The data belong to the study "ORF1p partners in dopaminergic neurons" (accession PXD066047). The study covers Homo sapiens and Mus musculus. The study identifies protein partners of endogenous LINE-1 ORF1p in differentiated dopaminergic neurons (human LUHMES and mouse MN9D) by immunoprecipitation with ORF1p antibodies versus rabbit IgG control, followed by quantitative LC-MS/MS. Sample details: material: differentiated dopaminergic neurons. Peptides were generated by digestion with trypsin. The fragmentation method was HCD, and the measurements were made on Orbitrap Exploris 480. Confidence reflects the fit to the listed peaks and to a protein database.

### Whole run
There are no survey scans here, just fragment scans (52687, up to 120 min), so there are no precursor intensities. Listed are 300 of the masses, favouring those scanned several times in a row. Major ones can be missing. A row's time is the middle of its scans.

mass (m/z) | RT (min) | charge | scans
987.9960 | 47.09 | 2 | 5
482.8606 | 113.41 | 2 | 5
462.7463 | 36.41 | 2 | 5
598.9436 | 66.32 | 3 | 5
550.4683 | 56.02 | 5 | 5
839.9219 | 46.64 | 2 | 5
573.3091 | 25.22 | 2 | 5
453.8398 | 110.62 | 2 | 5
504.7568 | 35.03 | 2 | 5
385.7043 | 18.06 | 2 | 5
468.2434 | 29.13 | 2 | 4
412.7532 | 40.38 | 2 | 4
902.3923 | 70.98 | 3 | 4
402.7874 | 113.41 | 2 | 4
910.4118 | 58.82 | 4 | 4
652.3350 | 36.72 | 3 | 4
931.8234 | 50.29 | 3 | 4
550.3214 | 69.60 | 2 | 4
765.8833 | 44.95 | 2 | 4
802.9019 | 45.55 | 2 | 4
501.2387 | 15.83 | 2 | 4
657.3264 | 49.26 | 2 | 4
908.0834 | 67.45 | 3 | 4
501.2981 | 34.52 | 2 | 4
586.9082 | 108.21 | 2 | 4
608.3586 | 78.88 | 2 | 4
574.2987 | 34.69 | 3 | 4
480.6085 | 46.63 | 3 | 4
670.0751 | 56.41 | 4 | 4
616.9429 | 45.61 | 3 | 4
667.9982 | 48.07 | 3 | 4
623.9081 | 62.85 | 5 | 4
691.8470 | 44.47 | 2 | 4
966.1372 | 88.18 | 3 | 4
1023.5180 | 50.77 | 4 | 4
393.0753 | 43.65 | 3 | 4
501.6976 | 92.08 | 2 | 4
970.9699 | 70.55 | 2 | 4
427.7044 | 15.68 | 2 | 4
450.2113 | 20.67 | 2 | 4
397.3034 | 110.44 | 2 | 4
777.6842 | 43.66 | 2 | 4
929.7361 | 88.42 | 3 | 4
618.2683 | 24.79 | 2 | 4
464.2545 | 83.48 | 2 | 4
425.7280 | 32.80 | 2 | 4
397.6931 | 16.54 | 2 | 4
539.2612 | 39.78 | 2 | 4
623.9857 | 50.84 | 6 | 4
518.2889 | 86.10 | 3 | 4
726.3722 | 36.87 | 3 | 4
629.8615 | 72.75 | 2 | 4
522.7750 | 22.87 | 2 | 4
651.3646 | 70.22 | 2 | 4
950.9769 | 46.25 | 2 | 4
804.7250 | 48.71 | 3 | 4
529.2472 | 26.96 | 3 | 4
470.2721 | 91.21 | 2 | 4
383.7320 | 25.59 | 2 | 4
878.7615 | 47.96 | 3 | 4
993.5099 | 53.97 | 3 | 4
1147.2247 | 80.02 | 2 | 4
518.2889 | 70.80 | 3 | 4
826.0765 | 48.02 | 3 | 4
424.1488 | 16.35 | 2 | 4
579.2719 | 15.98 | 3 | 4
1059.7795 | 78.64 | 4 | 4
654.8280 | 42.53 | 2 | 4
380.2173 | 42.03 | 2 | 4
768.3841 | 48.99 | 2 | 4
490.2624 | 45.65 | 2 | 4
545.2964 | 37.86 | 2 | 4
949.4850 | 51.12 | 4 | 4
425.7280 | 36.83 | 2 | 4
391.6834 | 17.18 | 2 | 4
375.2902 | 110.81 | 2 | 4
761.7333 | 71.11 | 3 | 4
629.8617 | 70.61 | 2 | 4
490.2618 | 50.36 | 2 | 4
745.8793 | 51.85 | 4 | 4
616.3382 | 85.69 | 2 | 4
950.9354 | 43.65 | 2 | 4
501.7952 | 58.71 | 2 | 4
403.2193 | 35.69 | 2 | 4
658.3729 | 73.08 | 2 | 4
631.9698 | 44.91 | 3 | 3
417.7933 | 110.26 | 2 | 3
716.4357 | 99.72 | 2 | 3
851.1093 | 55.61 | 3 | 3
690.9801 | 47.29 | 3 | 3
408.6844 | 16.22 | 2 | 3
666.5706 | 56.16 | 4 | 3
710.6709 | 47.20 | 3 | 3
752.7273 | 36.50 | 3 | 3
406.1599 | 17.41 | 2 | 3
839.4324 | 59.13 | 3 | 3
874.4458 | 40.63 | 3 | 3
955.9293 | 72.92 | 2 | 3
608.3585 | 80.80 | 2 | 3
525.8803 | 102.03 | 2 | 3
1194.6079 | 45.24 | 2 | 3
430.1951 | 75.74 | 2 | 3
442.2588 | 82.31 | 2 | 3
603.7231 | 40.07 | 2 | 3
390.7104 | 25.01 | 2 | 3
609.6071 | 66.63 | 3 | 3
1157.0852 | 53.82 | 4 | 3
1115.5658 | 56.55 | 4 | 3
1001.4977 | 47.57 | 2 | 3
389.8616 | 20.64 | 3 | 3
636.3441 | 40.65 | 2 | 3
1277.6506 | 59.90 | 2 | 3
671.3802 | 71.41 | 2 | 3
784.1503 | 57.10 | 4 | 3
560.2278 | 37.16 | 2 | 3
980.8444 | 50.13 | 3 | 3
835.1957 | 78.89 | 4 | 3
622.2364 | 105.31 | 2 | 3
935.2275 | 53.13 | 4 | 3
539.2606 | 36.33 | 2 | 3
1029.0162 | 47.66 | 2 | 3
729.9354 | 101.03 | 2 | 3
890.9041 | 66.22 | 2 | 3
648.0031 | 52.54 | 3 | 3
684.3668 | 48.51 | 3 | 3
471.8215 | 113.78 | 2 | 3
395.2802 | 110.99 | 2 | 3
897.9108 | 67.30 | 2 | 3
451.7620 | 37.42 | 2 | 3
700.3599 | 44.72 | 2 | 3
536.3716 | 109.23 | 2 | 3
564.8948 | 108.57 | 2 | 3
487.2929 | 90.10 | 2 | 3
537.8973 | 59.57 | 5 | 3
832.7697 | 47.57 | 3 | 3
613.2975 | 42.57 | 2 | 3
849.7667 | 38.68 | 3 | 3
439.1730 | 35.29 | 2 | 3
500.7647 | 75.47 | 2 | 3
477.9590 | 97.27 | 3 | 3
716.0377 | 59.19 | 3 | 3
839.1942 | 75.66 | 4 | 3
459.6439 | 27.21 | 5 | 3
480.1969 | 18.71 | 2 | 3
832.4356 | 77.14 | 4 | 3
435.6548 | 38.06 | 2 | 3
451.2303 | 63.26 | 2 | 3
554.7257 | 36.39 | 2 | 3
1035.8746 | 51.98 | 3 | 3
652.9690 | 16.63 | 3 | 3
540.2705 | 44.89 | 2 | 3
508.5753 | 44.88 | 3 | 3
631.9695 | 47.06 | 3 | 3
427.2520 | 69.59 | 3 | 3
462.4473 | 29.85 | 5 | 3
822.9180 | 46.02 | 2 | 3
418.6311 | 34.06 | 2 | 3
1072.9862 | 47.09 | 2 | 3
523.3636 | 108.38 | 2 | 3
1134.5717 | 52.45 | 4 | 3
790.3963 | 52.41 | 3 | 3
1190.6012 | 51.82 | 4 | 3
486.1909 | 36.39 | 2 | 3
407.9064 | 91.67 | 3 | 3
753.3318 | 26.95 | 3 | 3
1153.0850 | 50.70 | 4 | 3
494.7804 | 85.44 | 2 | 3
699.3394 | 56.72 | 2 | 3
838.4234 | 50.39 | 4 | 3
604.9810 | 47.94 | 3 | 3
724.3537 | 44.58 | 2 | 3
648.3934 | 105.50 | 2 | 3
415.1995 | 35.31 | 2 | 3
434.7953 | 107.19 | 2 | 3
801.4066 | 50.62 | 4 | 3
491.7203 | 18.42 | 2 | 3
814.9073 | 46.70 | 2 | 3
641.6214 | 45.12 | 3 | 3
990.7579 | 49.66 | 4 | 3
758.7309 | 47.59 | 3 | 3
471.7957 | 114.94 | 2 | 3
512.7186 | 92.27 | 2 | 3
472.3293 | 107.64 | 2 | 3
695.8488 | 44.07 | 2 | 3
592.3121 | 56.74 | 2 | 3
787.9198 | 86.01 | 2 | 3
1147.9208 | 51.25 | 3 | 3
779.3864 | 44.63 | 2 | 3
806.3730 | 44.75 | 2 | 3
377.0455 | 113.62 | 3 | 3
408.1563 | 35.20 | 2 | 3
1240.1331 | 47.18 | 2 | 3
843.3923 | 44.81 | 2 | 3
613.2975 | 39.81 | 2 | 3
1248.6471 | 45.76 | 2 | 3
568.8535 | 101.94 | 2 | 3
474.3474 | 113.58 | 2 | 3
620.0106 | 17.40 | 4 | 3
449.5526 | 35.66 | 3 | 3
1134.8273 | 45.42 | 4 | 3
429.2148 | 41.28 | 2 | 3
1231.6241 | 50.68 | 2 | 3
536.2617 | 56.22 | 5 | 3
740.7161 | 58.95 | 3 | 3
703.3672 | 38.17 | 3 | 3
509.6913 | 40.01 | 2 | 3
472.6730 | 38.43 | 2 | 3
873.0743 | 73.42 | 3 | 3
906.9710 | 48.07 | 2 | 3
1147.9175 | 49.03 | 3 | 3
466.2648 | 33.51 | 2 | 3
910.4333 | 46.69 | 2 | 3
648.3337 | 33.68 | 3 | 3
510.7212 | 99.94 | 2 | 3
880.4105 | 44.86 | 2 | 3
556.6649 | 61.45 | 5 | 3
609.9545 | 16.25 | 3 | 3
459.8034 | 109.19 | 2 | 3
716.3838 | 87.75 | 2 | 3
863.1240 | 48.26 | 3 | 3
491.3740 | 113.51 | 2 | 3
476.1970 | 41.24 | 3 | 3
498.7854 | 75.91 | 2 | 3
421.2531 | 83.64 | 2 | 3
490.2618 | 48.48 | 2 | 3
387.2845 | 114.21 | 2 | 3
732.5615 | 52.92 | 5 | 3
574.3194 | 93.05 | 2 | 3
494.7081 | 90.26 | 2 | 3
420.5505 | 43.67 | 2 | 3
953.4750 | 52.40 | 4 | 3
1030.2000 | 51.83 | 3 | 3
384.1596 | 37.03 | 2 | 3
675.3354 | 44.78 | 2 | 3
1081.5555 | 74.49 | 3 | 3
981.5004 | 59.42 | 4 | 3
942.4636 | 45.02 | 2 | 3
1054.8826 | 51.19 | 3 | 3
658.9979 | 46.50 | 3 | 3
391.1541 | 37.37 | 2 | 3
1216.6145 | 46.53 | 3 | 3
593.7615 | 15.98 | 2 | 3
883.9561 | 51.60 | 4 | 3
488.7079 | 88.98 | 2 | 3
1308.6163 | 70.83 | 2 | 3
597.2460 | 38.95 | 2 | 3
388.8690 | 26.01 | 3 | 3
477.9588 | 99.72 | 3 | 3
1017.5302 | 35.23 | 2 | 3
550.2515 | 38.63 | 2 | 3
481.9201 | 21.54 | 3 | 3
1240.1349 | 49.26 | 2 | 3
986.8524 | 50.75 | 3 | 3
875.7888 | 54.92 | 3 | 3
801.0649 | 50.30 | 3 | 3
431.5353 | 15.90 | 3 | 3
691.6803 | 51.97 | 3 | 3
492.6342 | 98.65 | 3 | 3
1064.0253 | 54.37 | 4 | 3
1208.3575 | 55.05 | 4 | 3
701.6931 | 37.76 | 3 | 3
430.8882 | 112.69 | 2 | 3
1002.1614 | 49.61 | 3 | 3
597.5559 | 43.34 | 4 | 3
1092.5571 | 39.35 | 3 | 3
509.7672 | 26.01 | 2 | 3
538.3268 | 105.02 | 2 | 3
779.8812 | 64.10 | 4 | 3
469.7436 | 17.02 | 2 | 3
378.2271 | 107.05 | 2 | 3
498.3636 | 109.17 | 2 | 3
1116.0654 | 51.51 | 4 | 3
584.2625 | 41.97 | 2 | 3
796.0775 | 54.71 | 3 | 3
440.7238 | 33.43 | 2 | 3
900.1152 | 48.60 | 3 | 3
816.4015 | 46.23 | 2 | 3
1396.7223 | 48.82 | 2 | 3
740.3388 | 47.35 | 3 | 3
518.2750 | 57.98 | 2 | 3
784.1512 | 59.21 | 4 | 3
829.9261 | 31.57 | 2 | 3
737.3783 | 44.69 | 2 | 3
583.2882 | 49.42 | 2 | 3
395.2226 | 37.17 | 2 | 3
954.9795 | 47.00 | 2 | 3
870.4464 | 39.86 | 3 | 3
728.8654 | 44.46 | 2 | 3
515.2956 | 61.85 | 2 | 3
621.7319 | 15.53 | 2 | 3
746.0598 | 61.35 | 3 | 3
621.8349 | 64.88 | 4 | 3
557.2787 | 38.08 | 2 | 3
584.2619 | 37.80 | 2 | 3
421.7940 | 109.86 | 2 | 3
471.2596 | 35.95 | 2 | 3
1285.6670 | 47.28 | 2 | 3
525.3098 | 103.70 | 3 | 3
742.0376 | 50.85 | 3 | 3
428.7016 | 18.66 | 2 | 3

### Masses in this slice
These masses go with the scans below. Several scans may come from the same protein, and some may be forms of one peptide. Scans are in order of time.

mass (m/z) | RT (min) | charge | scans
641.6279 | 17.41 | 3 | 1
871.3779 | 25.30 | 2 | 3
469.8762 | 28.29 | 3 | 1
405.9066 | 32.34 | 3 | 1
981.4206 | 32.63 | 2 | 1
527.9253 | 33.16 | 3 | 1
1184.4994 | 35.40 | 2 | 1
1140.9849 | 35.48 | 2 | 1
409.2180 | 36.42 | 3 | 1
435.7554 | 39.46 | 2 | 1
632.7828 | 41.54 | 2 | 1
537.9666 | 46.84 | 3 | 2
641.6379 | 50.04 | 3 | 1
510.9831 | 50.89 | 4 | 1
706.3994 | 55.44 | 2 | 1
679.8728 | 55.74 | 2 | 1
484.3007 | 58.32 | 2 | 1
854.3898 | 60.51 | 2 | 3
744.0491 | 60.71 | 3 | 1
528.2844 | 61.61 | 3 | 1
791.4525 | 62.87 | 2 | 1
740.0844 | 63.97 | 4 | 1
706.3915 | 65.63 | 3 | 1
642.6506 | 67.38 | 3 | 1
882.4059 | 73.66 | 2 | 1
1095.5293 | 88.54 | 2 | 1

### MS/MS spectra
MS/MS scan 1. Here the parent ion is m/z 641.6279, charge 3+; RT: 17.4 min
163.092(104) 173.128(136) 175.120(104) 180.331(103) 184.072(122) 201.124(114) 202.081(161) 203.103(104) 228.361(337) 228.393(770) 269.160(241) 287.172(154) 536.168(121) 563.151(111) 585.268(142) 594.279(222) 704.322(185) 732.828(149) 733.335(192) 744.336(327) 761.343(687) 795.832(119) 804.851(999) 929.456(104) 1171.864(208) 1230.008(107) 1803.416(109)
Identified fragments: y1 +R (175.120), y8 (744.336), y10 +GK (929.456), y14(2+) (594.279), y16(2+) +GY (704.322), y17(2+) +G (732.828), y18(2+) +G (761.343), y19(2+) +S (804.851), b3 +GGS (202.081), y14-H2O(2+) (585.268), b3-H2O (184.072), internal SI-CO (173.128), internal SI (201.124), y17(2+)+i (733.335)
Leading candidate: GGSISGGGYGSGGGKHSSGGGSR [strong, 90%]
From: Keratin, type II cytoskeletal 2 epidermal (KRT2, P35908) (or a close relative), a common contaminant

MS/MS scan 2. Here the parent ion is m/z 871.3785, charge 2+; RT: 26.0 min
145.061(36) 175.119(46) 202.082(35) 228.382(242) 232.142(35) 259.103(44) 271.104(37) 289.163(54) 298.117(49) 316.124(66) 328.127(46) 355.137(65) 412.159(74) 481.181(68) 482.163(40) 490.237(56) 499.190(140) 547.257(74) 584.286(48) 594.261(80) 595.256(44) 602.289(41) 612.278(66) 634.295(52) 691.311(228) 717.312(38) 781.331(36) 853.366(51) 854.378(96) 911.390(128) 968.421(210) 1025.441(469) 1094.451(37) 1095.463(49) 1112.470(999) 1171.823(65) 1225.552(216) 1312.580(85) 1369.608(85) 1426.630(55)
Identified fragments: y1 +R (175.119), y2 +G (232.142), y3 +G (289.163), y6 +GGS (490.237), y7 +G (547.257), y8 +S (634.295), y9 +G (691.311), y10 +Y (854.378), y11 +G (911.390), y12 +G (968.421), y13 +G (1025.441), y14 +S (1112.470), y15 +I (1225.552), y16 +S (1312.580), y17 +G (1369.608), y18 +G (1426.630), b3 +GGS (202.082), b4 +G (259.103), b5 +G (316.124), b10 (717.312), y14-H2O (1094.451), b5-H2O (298.117), b6-H2O (355.137), b7-H2O (412.159), b8-H2O (499.190), b9-H2O (612.278), internal GS (145.061), y14-H2O+i (1095.463)
Leading candidate: GGSGGGGSISGGGYGSGGGSGGR [very strong, 99%]
From: Keratin, type II cytoskeletal 2 epidermal (KRT2, P35908) (or a close relative), a common contaminant

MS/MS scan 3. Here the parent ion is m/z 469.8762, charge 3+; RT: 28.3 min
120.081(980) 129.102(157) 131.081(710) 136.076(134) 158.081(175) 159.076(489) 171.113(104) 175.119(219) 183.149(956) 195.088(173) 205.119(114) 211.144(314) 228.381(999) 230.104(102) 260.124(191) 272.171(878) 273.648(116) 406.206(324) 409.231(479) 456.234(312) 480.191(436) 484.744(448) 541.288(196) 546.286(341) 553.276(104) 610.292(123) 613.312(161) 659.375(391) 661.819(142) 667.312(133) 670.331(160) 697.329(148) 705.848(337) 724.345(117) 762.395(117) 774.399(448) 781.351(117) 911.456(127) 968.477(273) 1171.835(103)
Identified fragments: y4 (406.206), y5 +F (553.276), y6 +G (610.292), y7 +G (667.312), y8 +G (724.345), y9 +G (781.351), b2 +HG (195.088), b7 (480.191), immonium F (120.081)
Leading candidate: HGGGGGGFGGGGFGSRS [very strong, 99%]
From: Keratin, type II cytoskeletal 2 epidermal (KRT2, P35908) (or a close relative), a common contaminant

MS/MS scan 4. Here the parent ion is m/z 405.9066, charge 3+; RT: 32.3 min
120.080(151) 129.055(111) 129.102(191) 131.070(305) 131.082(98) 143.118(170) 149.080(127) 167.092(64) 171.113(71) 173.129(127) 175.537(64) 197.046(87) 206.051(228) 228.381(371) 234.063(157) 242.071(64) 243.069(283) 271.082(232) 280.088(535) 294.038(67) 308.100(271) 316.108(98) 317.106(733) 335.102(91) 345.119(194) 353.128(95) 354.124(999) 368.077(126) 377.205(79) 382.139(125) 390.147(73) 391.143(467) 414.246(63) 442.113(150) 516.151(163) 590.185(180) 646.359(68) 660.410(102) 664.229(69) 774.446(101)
Identified fragments: y6 (660.410), y7 +N (774.446), y1-H2O (129.102), a2 (131.082)
Leading candidate: ASLGLNSQLKGK [weak, 60%]; alternatively another sequence or form [weak, 40%]
From: Isoform 2 of Actin filament-associated protein 1 (AFAP1, Q8N556-2), if the peptide is right

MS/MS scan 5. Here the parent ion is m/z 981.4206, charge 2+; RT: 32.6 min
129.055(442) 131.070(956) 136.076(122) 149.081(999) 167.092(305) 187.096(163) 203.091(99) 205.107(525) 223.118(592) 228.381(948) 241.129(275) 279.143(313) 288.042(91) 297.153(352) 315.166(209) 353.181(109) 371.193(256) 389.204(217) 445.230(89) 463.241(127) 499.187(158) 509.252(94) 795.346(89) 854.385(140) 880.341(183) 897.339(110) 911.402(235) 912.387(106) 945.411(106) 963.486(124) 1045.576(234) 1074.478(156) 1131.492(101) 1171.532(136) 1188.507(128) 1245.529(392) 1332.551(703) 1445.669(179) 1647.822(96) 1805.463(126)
Against scan 2, the neutral mass is about 220.08 Da heavier. Shifted by that mass: scan 2's y3 to 509.252 (y5 here), y8 to 854.385 (y10 here), y9 to 911.402 (y11 here), y10 to 1074.478 (y12 here), y11 to 1131.492 (y13 here).
Identified fragments: y5 (509.252), y10 (854.385), y11 +G (911.402), y12 +Y (1074.478), y13 +G (1131.492), y14 +G (1188.507), y15 +G (1245.529), y16 +S (1332.551), y17 +I (1445.669), y19(2+) +GS (795.346), b8-H2O (499.187), internal GGSI (315.166), immonium Y (136.076)
Leading candidate: GGSGGGGSISGGGYGSGGGSGGRYG [strong, 90%]
From: Keratin, type II cytoskeletal 2 epidermal (KRT2, P35908) (or a close relative), a common contaminant

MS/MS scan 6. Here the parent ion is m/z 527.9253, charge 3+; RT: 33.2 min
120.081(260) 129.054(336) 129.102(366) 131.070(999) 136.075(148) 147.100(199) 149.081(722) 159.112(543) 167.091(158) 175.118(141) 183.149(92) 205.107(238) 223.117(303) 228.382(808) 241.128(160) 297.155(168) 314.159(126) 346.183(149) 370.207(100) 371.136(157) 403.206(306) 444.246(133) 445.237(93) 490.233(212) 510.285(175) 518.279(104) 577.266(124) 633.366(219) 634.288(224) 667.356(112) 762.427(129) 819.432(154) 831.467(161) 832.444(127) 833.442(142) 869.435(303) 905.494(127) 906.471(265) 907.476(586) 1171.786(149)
Identified fragments: y1 +R (175.118), y4 +GGG (346.183), y5 +G (403.206), y6 +S (490.233), y7 +S (577.266), y8 +G (634.288), b5 (633.366), b7 +EG (819.432), immonium Y (136.075)
Leading candidate: YRSLLEGEGSSGGGGR [very strong, 99%]
From: Keratin, type I cytoskeletal 10 (KRT10, P13645) (or a close relative), a common contaminant

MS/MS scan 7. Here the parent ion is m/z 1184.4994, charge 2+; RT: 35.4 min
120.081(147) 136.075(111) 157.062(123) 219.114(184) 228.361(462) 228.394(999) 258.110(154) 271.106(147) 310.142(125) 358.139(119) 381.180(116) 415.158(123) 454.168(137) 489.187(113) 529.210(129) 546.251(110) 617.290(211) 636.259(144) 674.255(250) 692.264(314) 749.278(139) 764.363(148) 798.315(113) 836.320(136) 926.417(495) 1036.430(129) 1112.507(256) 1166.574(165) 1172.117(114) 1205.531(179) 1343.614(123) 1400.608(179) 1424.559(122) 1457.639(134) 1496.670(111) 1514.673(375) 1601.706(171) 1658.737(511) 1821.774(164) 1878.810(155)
Identified fragments: y3 +FGS (310.142), y4 +A (381.180), y9 (798.315), y10 +K (926.417), y12 +SV (1112.507), y15 +GSS (1343.614), y16 +G (1400.608), y17 +G (1457.639), y18 +G (1514.673), y19 +S (1601.706), y20 +G (1658.737), y21 +Y (1821.774), y22 +G (1878.810), y7-H2O (636.259), y18-H2O (1496.670), b4-H2O (271.106), b5-H2O (358.139), b6-H2O (415.158), b8-H2O (529.210), b9-H2O (692.264), b10-H2O (749.278), b11-H2O (836.320), b19-H2O (1424.559), internal AF (219.114), internal GEA (258.110), immonium F (120.081), immonium Y (136.075)
Leading candidate: GGSSSGGGYGSGGGGSSSVKGSSGEAFGS [strong, 90%]
From: Keratin, type II cytoskeletal 2 epidermal (KRT2, P35908) (or a close relative), a common contaminant

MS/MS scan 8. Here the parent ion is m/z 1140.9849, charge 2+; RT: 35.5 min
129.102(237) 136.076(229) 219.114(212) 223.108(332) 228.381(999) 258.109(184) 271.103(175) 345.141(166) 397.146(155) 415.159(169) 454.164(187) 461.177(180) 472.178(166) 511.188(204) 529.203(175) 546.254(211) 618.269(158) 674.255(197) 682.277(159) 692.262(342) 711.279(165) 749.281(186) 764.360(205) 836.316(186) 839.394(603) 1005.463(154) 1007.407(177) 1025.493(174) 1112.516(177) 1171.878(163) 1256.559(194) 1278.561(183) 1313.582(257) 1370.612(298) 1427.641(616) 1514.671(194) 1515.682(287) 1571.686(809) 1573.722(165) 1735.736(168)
Relative to scan 7, this peptide measures about 87.03 Da lighter. Moved by the same mass: that scan's y3 to 223.108 (y2 here), y10 to 839.394 (y9 here), y12 to 1025.493 (y11 here), y15 to 1256.559 (y14 here), y16 to 1313.582 (y15 here).
Identified fragments: y2 +FG (223.108), y9 (839.394), y11 +SV (1025.493), y12 +S (1112.516), y14 +GS (1256.559), y15 +G (1313.582), y16 +G (1370.612), y17 +G (1427.641), y18 +S (1514.671), y19 +G (1571.686), b4-H2O (271.103), b6-H2O (415.159), b7-H2O (472.178), b8-H2O (529.203), b9-H2O (692.262), b10-H2O (749.281), b11-H2O (836.316), internal AF (219.114), internal GEA (258.109), internal SGEA (345.141), immonium Y (136.076), y18+i (1515.682)
Leading candidate: GGSSSGGGYGSGGGGSSSVKGSSGEAFG [strong, 90%]
From: Keratin, type II cytoskeletal 2 epidermal (KRT2, P35908) (or a close relative), a common contaminant

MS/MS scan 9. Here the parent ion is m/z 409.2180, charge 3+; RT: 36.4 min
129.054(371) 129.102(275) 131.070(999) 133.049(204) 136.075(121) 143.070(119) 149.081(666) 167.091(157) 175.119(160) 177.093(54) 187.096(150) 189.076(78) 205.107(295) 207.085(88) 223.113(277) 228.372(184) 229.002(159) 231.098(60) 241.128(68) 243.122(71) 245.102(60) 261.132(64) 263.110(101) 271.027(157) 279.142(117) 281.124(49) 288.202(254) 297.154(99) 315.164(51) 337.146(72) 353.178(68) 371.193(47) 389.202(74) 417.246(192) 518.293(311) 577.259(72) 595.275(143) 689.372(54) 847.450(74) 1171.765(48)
Identified fragments: y1 +R (175.119), y2 +L (288.202), y3 +E (417.246), y4 +T (518.293), y7 +SEI (847.450), b5 (595.275), b5-H2O (577.259), immonium Y (136.075)
Leading candidate: SYKSEITELR [very strong, 99%]
From: Keratin, type I cytoskeletal 10 (KRT10, P13645) (or a close relative), a common contaminant

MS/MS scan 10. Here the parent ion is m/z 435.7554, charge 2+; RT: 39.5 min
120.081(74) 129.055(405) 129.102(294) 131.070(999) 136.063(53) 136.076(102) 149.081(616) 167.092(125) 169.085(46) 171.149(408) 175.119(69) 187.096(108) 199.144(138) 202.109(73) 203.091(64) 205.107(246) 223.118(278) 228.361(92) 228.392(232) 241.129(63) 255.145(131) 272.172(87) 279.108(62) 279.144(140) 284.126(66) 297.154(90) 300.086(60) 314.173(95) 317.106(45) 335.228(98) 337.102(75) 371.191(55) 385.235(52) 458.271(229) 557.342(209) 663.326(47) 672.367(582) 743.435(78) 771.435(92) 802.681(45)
Identified fragments: y1 +R (175.119), y2 +P (272.172), y4 +SV (458.271), y5 +V (557.342), y6 +D (672.367), y7 +V (771.435), b2 +VV (199.144), b3 +D (314.173), y2-NH3 (255.145), a2 (171.149)
Leading candidate: VVDVSVPR [very strong, 99%]
From: Serpin A12 (SERPINA12, Q8IW75)

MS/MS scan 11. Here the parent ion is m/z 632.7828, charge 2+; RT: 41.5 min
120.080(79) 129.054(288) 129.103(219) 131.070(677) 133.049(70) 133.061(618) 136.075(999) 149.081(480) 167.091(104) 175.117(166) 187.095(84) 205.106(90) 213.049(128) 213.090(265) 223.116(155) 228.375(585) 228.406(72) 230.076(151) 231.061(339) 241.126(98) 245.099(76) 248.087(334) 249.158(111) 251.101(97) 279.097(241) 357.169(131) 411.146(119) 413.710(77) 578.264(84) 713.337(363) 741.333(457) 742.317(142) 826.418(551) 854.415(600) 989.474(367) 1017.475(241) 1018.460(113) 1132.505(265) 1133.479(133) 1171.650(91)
Identified fragments: y1 +N (133.061), y2 +D (248.087), y3 +Y (411.146), b5 (578.264), b6 +Y (741.333), b7 +L (854.415), b8 +Y (1017.475), b9 +D (1132.505), y2-H2O (230.076), y2-NH3 (231.061), a6 (713.337), a7 (826.418), internal YD-CO (251.101), internal YD (279.097), immonium Y (136.075)
Leading candidate: GYRSNYLYDN [very strong, 99%]
From: Histatin-3 (HTN3, P15516)

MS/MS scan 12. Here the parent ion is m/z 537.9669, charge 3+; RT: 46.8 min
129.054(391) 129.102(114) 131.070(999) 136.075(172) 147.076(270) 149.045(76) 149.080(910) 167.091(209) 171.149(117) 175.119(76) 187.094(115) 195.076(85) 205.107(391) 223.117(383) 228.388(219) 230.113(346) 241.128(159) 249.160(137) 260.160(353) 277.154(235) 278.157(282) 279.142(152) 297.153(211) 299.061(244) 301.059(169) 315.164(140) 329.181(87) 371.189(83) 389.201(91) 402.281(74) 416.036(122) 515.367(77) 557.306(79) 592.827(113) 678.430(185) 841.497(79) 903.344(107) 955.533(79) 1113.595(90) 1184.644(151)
Identified fragments: y1 +R (175.119), y3 +KV (402.281), y4 +I (515.367), y5 +Y (678.430), y6 +Y (841.497), y7 +N (955.533), y9 +GT (1113.595), y9(2+) (557.306), y10 +A (1184.644), y10(2+) (592.827), b2 +TQ (230.113), b3 +V (329.181), immonium Y (136.075)
Leading candidate: TQVVAGTNYYIKVR [very strong, 99%]
From: Cystatin-A (CSTA, P01040)

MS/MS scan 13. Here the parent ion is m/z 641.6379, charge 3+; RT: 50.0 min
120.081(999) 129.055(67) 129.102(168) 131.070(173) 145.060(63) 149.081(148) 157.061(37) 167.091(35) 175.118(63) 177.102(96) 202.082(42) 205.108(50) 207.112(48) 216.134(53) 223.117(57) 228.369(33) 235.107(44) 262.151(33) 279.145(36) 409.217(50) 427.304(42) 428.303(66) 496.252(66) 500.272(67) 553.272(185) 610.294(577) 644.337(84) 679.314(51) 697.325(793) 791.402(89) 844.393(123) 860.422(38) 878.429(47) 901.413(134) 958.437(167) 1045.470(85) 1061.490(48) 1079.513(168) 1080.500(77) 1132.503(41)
Identified fragments: y1 +R (175.118), y2 +S (262.151), y3 +F (409.217), y4 +S (496.252), y5 +G (553.272), y6 +G (610.294), y7 +S (697.325), y8 +F (844.393), y9 +G (901.413), y10 +G (958.437), y11 +S (1045.470), y12 +S (1132.503), b2 +SK (216.134), b8 (644.337), b9 +F (791.402), b10 +S (878.429), b13 +SGG (1079.513), y7-H2O (679.314), b10-H2O (860.422), b13-H2O (1061.490), internal GS (145.060), internal SGG (202.082), internal FS-CO (207.112), internal FS (235.107), immonium F (120.081)
Leading candidate: SKGSLGGGFSSGGFSGGSFSR [very strong, 98%]
From: Keratin, type I cytoskeletal 10 (KRT10, P13645) (or a close relative), a common contaminant

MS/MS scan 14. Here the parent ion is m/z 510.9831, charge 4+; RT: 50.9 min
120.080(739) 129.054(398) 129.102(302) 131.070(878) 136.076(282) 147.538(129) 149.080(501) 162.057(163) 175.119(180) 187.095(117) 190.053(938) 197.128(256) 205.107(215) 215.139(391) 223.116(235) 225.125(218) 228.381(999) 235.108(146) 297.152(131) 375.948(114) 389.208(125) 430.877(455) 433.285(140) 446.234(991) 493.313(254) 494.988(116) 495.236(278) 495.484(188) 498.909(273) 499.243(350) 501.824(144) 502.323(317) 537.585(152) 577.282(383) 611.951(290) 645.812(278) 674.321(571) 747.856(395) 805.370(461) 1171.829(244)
Identified fragments: y1 +R (175.119), y7(2+) (446.234), y9(2+) +FD (577.282), y10(2+) +H (645.812), y10(3+) (430.877), y11(2+) +G (674.321), y12(2+) +F (747.856), y12(3+) (498.909), y13(2+) +D (805.370), b1 +[Acetyl]-M[Oxidation] (190.053), y8-NH3(2+) (495.236), a1 (162.057), immonium F (120.080), y12(3+)+i (499.243)
Leading candidate: [Acetyl]-M[Oxidation]ELDFGHFDERDKTSR [very strong, 99%]
From: Neuronal migration protein doublecortin (DCX, O43602)

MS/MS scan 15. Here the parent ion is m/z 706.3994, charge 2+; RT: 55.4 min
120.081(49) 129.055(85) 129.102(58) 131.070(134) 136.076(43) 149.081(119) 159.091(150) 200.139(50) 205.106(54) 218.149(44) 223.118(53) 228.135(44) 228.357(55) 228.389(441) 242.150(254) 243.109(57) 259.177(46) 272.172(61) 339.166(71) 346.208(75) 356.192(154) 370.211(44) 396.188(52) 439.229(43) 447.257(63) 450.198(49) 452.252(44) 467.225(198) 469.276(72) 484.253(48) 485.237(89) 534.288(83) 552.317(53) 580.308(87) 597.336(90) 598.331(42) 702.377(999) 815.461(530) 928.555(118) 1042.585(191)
Identified fragments: y2 +AK (218.149), y4 +GA (346.208), y5 +T (447.257), y6 +S (534.288), y8 +PA (702.377), y9 +I (815.461), y10 +I (928.555), y11 +N (1042.585), b3 +GAL (242.150), b4 +Q (370.211), b5 +N (484.253), b6 +I (597.336), y1-H2O (129.102), y2-H2O (200.139), b5-NH3 (467.225), b6-NH3 (580.308), internal NI (228.135), internal QN (243.109), internal LQN (356.192), internal LQNI (469.276), internal PASTGA (485.237)
Leading candidate: GALQNIIPASTGAAK [very strong, 99%]
From: Glyceraldehyde-3-phosphate dehydrogenase (GAPDH, P04406)

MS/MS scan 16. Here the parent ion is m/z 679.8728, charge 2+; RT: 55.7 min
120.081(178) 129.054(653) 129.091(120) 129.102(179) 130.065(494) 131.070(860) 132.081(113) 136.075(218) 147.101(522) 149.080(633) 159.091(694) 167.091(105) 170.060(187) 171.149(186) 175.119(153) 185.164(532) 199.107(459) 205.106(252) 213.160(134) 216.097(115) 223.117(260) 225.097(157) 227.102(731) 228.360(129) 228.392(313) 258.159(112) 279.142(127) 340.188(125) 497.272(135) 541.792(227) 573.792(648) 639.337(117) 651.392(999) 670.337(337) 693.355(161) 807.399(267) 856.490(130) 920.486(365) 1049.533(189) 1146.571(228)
Identified fragments: y7 (693.355), y8 +N (807.399), y9 +L (920.486), y10 +E (1049.533), y11 +P (1146.571), y11(2+) (573.792), b2 +VI (213.160), y9-CH4SO (856.490), y11-CH4SO(2+) (541.792), a2 (185.164)
Leading candidate: VIPELNGKLTGM[Oxidation]A [moderate, 80%]; alternatively another sequence or form [very weak, 20%]
From: Glyceraldehyde-3-phosphate dehydrogenase (GAPDH, P04406), if the peptide is right

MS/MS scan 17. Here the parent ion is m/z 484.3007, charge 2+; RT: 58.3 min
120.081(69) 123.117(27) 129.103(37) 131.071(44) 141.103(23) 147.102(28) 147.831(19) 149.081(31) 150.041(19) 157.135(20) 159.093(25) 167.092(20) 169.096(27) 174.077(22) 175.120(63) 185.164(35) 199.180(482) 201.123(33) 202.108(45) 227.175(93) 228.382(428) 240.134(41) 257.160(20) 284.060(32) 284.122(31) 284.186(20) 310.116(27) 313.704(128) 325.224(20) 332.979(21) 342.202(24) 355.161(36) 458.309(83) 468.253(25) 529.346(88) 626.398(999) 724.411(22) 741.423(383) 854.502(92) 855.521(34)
Identified fragments: y1 +R (175.120), y4 +LLG (458.309), y6 +AP (626.398), y6(2+) (313.704), y7 +D (741.423), y8 +L (854.502), b2 +LL (227.175), b3 +D (342.202), a2 (199.180), internal AP-CO (141.103), internal AP (169.096), internal DAP (284.122)
Leading candidate: LLDAPLLGR [moderate, 75%]; alternatively LLDPALLGR [very weak, 20%]
From: Isoform 3 of NADPH oxidase organizer 1 (NOXO1, Q8NFA2-3), if the peptide is right

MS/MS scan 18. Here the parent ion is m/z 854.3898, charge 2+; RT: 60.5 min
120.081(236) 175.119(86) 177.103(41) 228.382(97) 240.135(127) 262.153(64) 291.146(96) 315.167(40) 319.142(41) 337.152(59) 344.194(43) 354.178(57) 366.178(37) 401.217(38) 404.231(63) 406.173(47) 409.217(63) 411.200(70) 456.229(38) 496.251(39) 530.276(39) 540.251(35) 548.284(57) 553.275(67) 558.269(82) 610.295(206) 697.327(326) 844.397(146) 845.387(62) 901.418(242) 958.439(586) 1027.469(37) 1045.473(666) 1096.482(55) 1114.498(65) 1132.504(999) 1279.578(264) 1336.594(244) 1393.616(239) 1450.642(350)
Relative to scan 13, this peptide measures about 215.13 Da lighter. Recurring here: scan 13's y5, y6, y7, y8, y9, y10, y11 and y12.
Identified fragments: y1 +R (175.119), y2 +S (262.153), y3 +F (409.217), y4 +S (496.251), y5 +G (553.275), y6 +G (610.295), y7 +S (697.327), y8 +F (844.397), y9 +G (901.418), y10 +G (958.439), y11 +S (1045.473), y12 +S (1132.504), y13 +F (1279.578), y14 +G (1336.594), y15 +G (1393.616), y16 +G (1450.642), b4 (315.167), y11-H2O (1027.469), y12-H2O (1114.498), b3-H2O (240.135), b5-H2O (354.178), b6-H2O (411.200), b7-H2O (558.269), p-H2O(2+) (845.387), internal GGGF (319.142), immonium F (120.081)
Leading candidate: GSLGGGFSSGGFSGGSFSR [very strong, 99%]
From: Keratin, type I cytoskeletal 10 (KRT10, P13645) (or a close relative), a common contaminant

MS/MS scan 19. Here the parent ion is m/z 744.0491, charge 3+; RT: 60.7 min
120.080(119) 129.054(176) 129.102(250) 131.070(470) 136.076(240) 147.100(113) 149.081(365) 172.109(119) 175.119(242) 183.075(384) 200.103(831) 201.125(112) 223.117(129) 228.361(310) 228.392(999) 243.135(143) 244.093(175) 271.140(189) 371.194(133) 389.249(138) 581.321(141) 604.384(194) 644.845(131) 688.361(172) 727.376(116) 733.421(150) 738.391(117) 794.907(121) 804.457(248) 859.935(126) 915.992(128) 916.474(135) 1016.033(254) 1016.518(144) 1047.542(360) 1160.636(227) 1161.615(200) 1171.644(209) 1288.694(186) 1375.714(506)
Identified fragments: y1 +R (175.119), y3 +TI (389.249), y5 +SK (604.384), y6 +E (733.421), y7 +A (804.457), y9 +NE (1047.542), y10 +L (1160.636), y12 +GA (1288.694), y12(2+) (644.845), y13 +S (1375.714), y13(2+) (688.361), y15(2+) +NV (794.907), y17(2+) +LE (915.992), y19(2+) +AE (1016.033), b2 +AQ (200.103), b3 +A (271.140), y8-NH3 (916.474), b2-NH3 (183.075), a2 (172.109), internal EL (243.135), internal EN (244.093)
Leading candidate: AQAELENVSGALNEAESKTIR [very strong, 99%]
From: Myosin-14 (MYH14, Q7Z406)

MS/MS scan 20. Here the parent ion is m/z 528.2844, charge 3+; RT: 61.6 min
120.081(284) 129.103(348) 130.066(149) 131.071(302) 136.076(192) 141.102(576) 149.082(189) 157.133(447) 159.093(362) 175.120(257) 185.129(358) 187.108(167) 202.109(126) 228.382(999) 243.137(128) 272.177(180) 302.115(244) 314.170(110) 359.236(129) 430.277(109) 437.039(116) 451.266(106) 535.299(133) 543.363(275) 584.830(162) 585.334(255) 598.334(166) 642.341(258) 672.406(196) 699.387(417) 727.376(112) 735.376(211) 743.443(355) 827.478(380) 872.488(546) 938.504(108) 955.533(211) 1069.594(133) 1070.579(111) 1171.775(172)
Identified fragments: y1 +R (175.120), y3 +YL (451.266), y4 +F (598.334), y5 +T (699.387), y6 +K (827.478), y7 +Q (955.533), y8 +N (1069.594), y8(2+) (535.299), y9(2+) +V (584.830), y10(2+) +D (642.341), y11(2+) +W (735.376), y7-NH3 (938.504), a2 (272.177), immonium F (120.081), immonium Y (136.076), immonium W (159.093)
Leading candidate: IWDVNQKTFYLR [very strong, 99%]
From: Interleukin-1 receptor antagonist protein (IL1RN, P18510)

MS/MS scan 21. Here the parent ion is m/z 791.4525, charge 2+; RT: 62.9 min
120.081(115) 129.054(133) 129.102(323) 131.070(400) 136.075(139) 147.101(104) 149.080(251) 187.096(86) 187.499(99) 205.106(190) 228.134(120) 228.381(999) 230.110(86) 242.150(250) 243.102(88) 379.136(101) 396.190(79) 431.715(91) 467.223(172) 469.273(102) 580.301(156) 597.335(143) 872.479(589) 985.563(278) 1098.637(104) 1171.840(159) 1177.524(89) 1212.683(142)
Compared with scan 15, the neutral mass is about 170.11 Da heavier. The peaks in common include scan 15's b3 and b6. Shifted by that mass: scan 15's y8 to 872.479 (y10 here), y9 to 985.563 (y11 here), y10 to 1098.637 (y12 here), y11 to 1212.683 (y13 here).
Identified fragments: y10 (872.479), y11 +I (985.563), y12 +I (1098.637), y13 +N (1212.683), b3 +GAL (242.150), b6 +QNI (597.335), b5-NH3 (467.223), b6-NH3 (580.301), internal LQNI (469.273)
Leading candidate: GALQNIIPASTGAAKAV [strong, 90%]
From: Glyceraldehyde-3-phosphate dehydrogenase (GAPDH, P04406)

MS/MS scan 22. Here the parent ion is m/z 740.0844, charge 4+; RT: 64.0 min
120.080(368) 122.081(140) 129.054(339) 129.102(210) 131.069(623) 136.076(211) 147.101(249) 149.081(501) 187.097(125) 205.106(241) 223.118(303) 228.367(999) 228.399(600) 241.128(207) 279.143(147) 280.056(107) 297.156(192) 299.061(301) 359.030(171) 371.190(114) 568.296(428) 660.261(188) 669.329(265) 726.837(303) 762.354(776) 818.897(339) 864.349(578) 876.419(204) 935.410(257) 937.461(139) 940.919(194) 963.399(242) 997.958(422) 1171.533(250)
Identified fragments: y10(2+) (568.296), y12(2+) +SD (669.329), y13(2+) +D (726.837), y14(2+) +A (762.354), y15(2+) +L (818.897), y16(2+) +D (876.419), y17(2+) +E (940.919), y18(2+) +N (997.958), b6 (660.261), b8 +FG (864.349), b9 +V (963.399), immonium F (120.080), immonium Y (136.076)
Leading candidate: GDRSEDFGVNEDLADSDARALYEAGER [strong, 90%]
From: Annexin A1 (ANXA1, P04083)

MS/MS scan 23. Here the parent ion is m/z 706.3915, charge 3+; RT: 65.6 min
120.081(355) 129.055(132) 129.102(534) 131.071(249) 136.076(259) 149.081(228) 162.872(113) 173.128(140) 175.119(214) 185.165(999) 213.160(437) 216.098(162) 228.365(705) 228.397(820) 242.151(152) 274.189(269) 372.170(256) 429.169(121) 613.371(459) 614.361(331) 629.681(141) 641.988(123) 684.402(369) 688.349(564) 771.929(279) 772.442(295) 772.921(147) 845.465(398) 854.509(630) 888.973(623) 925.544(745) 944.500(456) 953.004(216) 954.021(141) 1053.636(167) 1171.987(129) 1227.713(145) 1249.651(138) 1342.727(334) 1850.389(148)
Identified fragments: y1 +R (175.119), y2 +V (274.189), y5 +PLE (613.371), y6 +A (684.402), y8 +GL (854.509), y9 +A (925.544), y10 +K (1053.636), y12 +SS (1227.713), y12(2+) (614.361), y13 +D (1342.727), y15(2+) +TV (771.929), y16(2+) +F (845.465), y17(2+) +S (888.973), y18(2+) +Q (953.004), b2 +VL (213.160), y18-NH3(2+) (944.500), a2 (185.165), internal QS (216.098), internal LQ (242.151), immonium F (120.081)
Leading candidate: VLQSFTVDSSKAGLAPLEVR [very strong, 99%]
From: Filamin-B (FLNB, O75369)

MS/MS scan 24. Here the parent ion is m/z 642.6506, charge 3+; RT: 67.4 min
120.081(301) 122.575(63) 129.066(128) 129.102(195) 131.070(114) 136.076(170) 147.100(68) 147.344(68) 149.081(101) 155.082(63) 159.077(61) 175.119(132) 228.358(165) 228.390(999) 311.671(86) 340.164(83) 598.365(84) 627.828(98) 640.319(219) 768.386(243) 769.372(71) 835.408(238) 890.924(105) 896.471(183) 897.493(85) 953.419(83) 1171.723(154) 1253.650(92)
Identified fragments: y1 +R (175.119), y5 (640.319), y6 +Q (768.386), y7 +K (896.471), y14(2+) (835.408), b2 +GA (129.066), y15-NH3(2+) (890.924), immonium F (120.081)
Leading candidate: GAQDSTLDEIKQGFNFR [strong, 90%]
From: Serpin A12 (SERPINA12, Q8IW75)

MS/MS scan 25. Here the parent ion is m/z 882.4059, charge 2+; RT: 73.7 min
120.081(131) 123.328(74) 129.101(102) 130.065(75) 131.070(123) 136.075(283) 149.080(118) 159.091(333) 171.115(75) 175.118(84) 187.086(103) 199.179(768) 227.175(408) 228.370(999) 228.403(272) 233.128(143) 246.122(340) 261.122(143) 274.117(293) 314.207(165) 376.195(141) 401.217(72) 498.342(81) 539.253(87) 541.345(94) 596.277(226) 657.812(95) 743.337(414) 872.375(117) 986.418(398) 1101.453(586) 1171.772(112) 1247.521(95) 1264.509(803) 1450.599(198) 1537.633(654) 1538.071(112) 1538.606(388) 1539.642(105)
Identified fragments: y1 +R (175.118), y3 +SN (376.195), y4 +Y (539.253), y5 +G (596.277), y6 +F (743.337), y7 +E (872.375), y8 +N (986.418), y9 +D (1101.453), y10 +Y (1264.509), y11 +W (1450.599), y12 +S (1537.633), b2 +LI (227.175), b3 +S (314.207), a2 (199.179), internal SW-CO (246.122), internal SW (274.117), immonium F (120.081), immonium Y (136.075), immonium W (159.091)
Leading candidate: LISWYDNEFGYSNR [very strong, 99%]
From: Glyceraldehyde-3-phosphate dehydrogenase (GAPDH, P04406)

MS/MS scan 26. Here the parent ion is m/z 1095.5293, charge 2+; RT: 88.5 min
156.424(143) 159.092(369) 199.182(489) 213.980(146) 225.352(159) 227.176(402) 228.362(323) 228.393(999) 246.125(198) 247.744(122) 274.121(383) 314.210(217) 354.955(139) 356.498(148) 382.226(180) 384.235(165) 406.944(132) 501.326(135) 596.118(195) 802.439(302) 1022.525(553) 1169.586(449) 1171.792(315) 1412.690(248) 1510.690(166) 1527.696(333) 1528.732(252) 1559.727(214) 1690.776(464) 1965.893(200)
Against scan 25, the neutral mass is about 426.25 Da heavier. Recurring here: scan 25's b2 and b3. Shifted by that mass: that scan's y3 to 802.439 (y7 here), y5 to 1022.525 (y9 here), y6 to 1169.586 (y10 here), y8 to 1412.690 (y12 here), y9 to 1527.696 (y13 here).
Identified fragments: y7 (802.439), y9 +GY (1022.525), y10 +F (1169.586), y12 +NE (1412.690), y13 +D (1527.696), y14 +Y (1690.776), b2 +LI (227.176), b3 +S (314.210), y13-NH3 (1510.690), a2 (199.182), internal SW-CO (246.125), internal SW (274.121), immonium W (159.092)
Leading candidate: LISWYDNEFGYSNRVVDL [strong, 90%]
From: Glyceraldehyde-3-phosphate dehydrogenase (GAPDH, P04406)

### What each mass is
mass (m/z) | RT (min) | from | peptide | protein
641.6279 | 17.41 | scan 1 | GGSISGGGYGSGGGKHSSGGGSR | KRT2 (or a close relative), a contaminant
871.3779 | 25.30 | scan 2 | GGSGGGGSISGGGYGSGGGSGGR | KRT2 (or a close relative), a contaminant
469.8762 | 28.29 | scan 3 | HGGGGGGFGGGGFGSRS | KRT2 (or a close relative), a contaminant
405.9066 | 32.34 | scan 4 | ASLGLNSQLKGK (uncertain) | AFAP1, if the peptide is right
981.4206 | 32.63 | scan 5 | GGSGGGGSISGGGYGSGGGSGGRYG | KRT2 (or a close relative), a contaminant
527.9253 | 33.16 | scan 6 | YRSLLEGEGSSGGGGR | KRT10 (or a close relative), a contaminant
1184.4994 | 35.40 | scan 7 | GGSSSGGGYGSGGGGSSSVKGSSGEAFGS | KRT2 (or a close relative), a contaminant
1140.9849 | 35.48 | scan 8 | GGSSSGGGYGSGGGGSSSVKGSSGEAFG | KRT2 (or a close relative), a contaminant
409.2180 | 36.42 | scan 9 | SYKSEITELR | KRT10 (or a close relative), a contaminant
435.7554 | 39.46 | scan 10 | VVDVSVPR | SERPINA12
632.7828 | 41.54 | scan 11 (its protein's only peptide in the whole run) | GYRSNYLYDN | HTN3 (rests on one peptide)
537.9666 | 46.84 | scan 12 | TQVVAGTNYYIKVR | CSTA
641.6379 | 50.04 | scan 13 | SKGSLGGGFSSGGFSGGSFSR | KRT10 (or a close relative), a contaminant
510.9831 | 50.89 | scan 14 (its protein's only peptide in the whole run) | [Acetyl]-M[Oxidation]ELDFGHFDERDKTSR | DCX (rests on one peptide)
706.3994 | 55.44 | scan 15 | GALQNIIPASTGAAK | GAPDH
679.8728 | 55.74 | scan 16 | VIPELNGKLTGM[Oxidation]A (uncertain) | GAPDH, if the peptide is right
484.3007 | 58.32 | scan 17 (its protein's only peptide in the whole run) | LLDAPLLGR (uncertain) | NOXO1, if the peptide is right (rests on one peptide)
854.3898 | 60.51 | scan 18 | GSLGGGFSSGGFSGGSFSR | KRT10 (or a close relative), a contaminant
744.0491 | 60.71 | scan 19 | AQAELENVSGALNEAESKTIR | MYH14
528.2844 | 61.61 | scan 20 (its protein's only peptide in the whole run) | IWDVNQKTFYLR | IL1RN (rests on one peptide)
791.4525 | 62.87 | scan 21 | GALQNIIPASTGAAKAV | GAPDH
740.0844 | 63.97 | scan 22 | GDRSEDFGVNEDLADSDARALYEAGER | ANXA1
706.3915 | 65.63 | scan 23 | VLQSFTVDSSKAGLAPLEVR | FLNB
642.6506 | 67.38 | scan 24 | GAQDSTLDEIKQGFNFR | SERPINA12
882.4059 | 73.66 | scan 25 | LISWYDNEFGYSNR | GAPDH
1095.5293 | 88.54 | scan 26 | LISWYDNEFGYSNRVVDL | GAPDH

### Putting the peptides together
- Scans 1, 2, 3, 5, 7 and 8: 6 peptides of Keratin, type II cytoskeletal 2 epidermal (KRT2, P35908), a common contaminant. These scans cover residues 46-62, 550-574 and 581-632 of its 639 residues.
- Scans 6, 9, 13 and 18: 4 peptides of Keratin, type I cytoskeletal 10 (KRT10, P13645), a common contaminant. These scans cover residues 39-59, 360-369 and 449-464 of its 584 residues.
- Scans 10 and 24: 2 peptides of Serpin A12 (SERPINA12, Q8IW75). These scans cover residues 89-105 and 303-310 of its 414 residues.
- Scans 15, 21, 25 and 26: 4 peptides of Glyceraldehyde-3-phosphate dehydrogenase (GAPDH, P04406). These scans cover residues 201-217 and 310-327 of its 335 residues. Scan 16 may belong here too.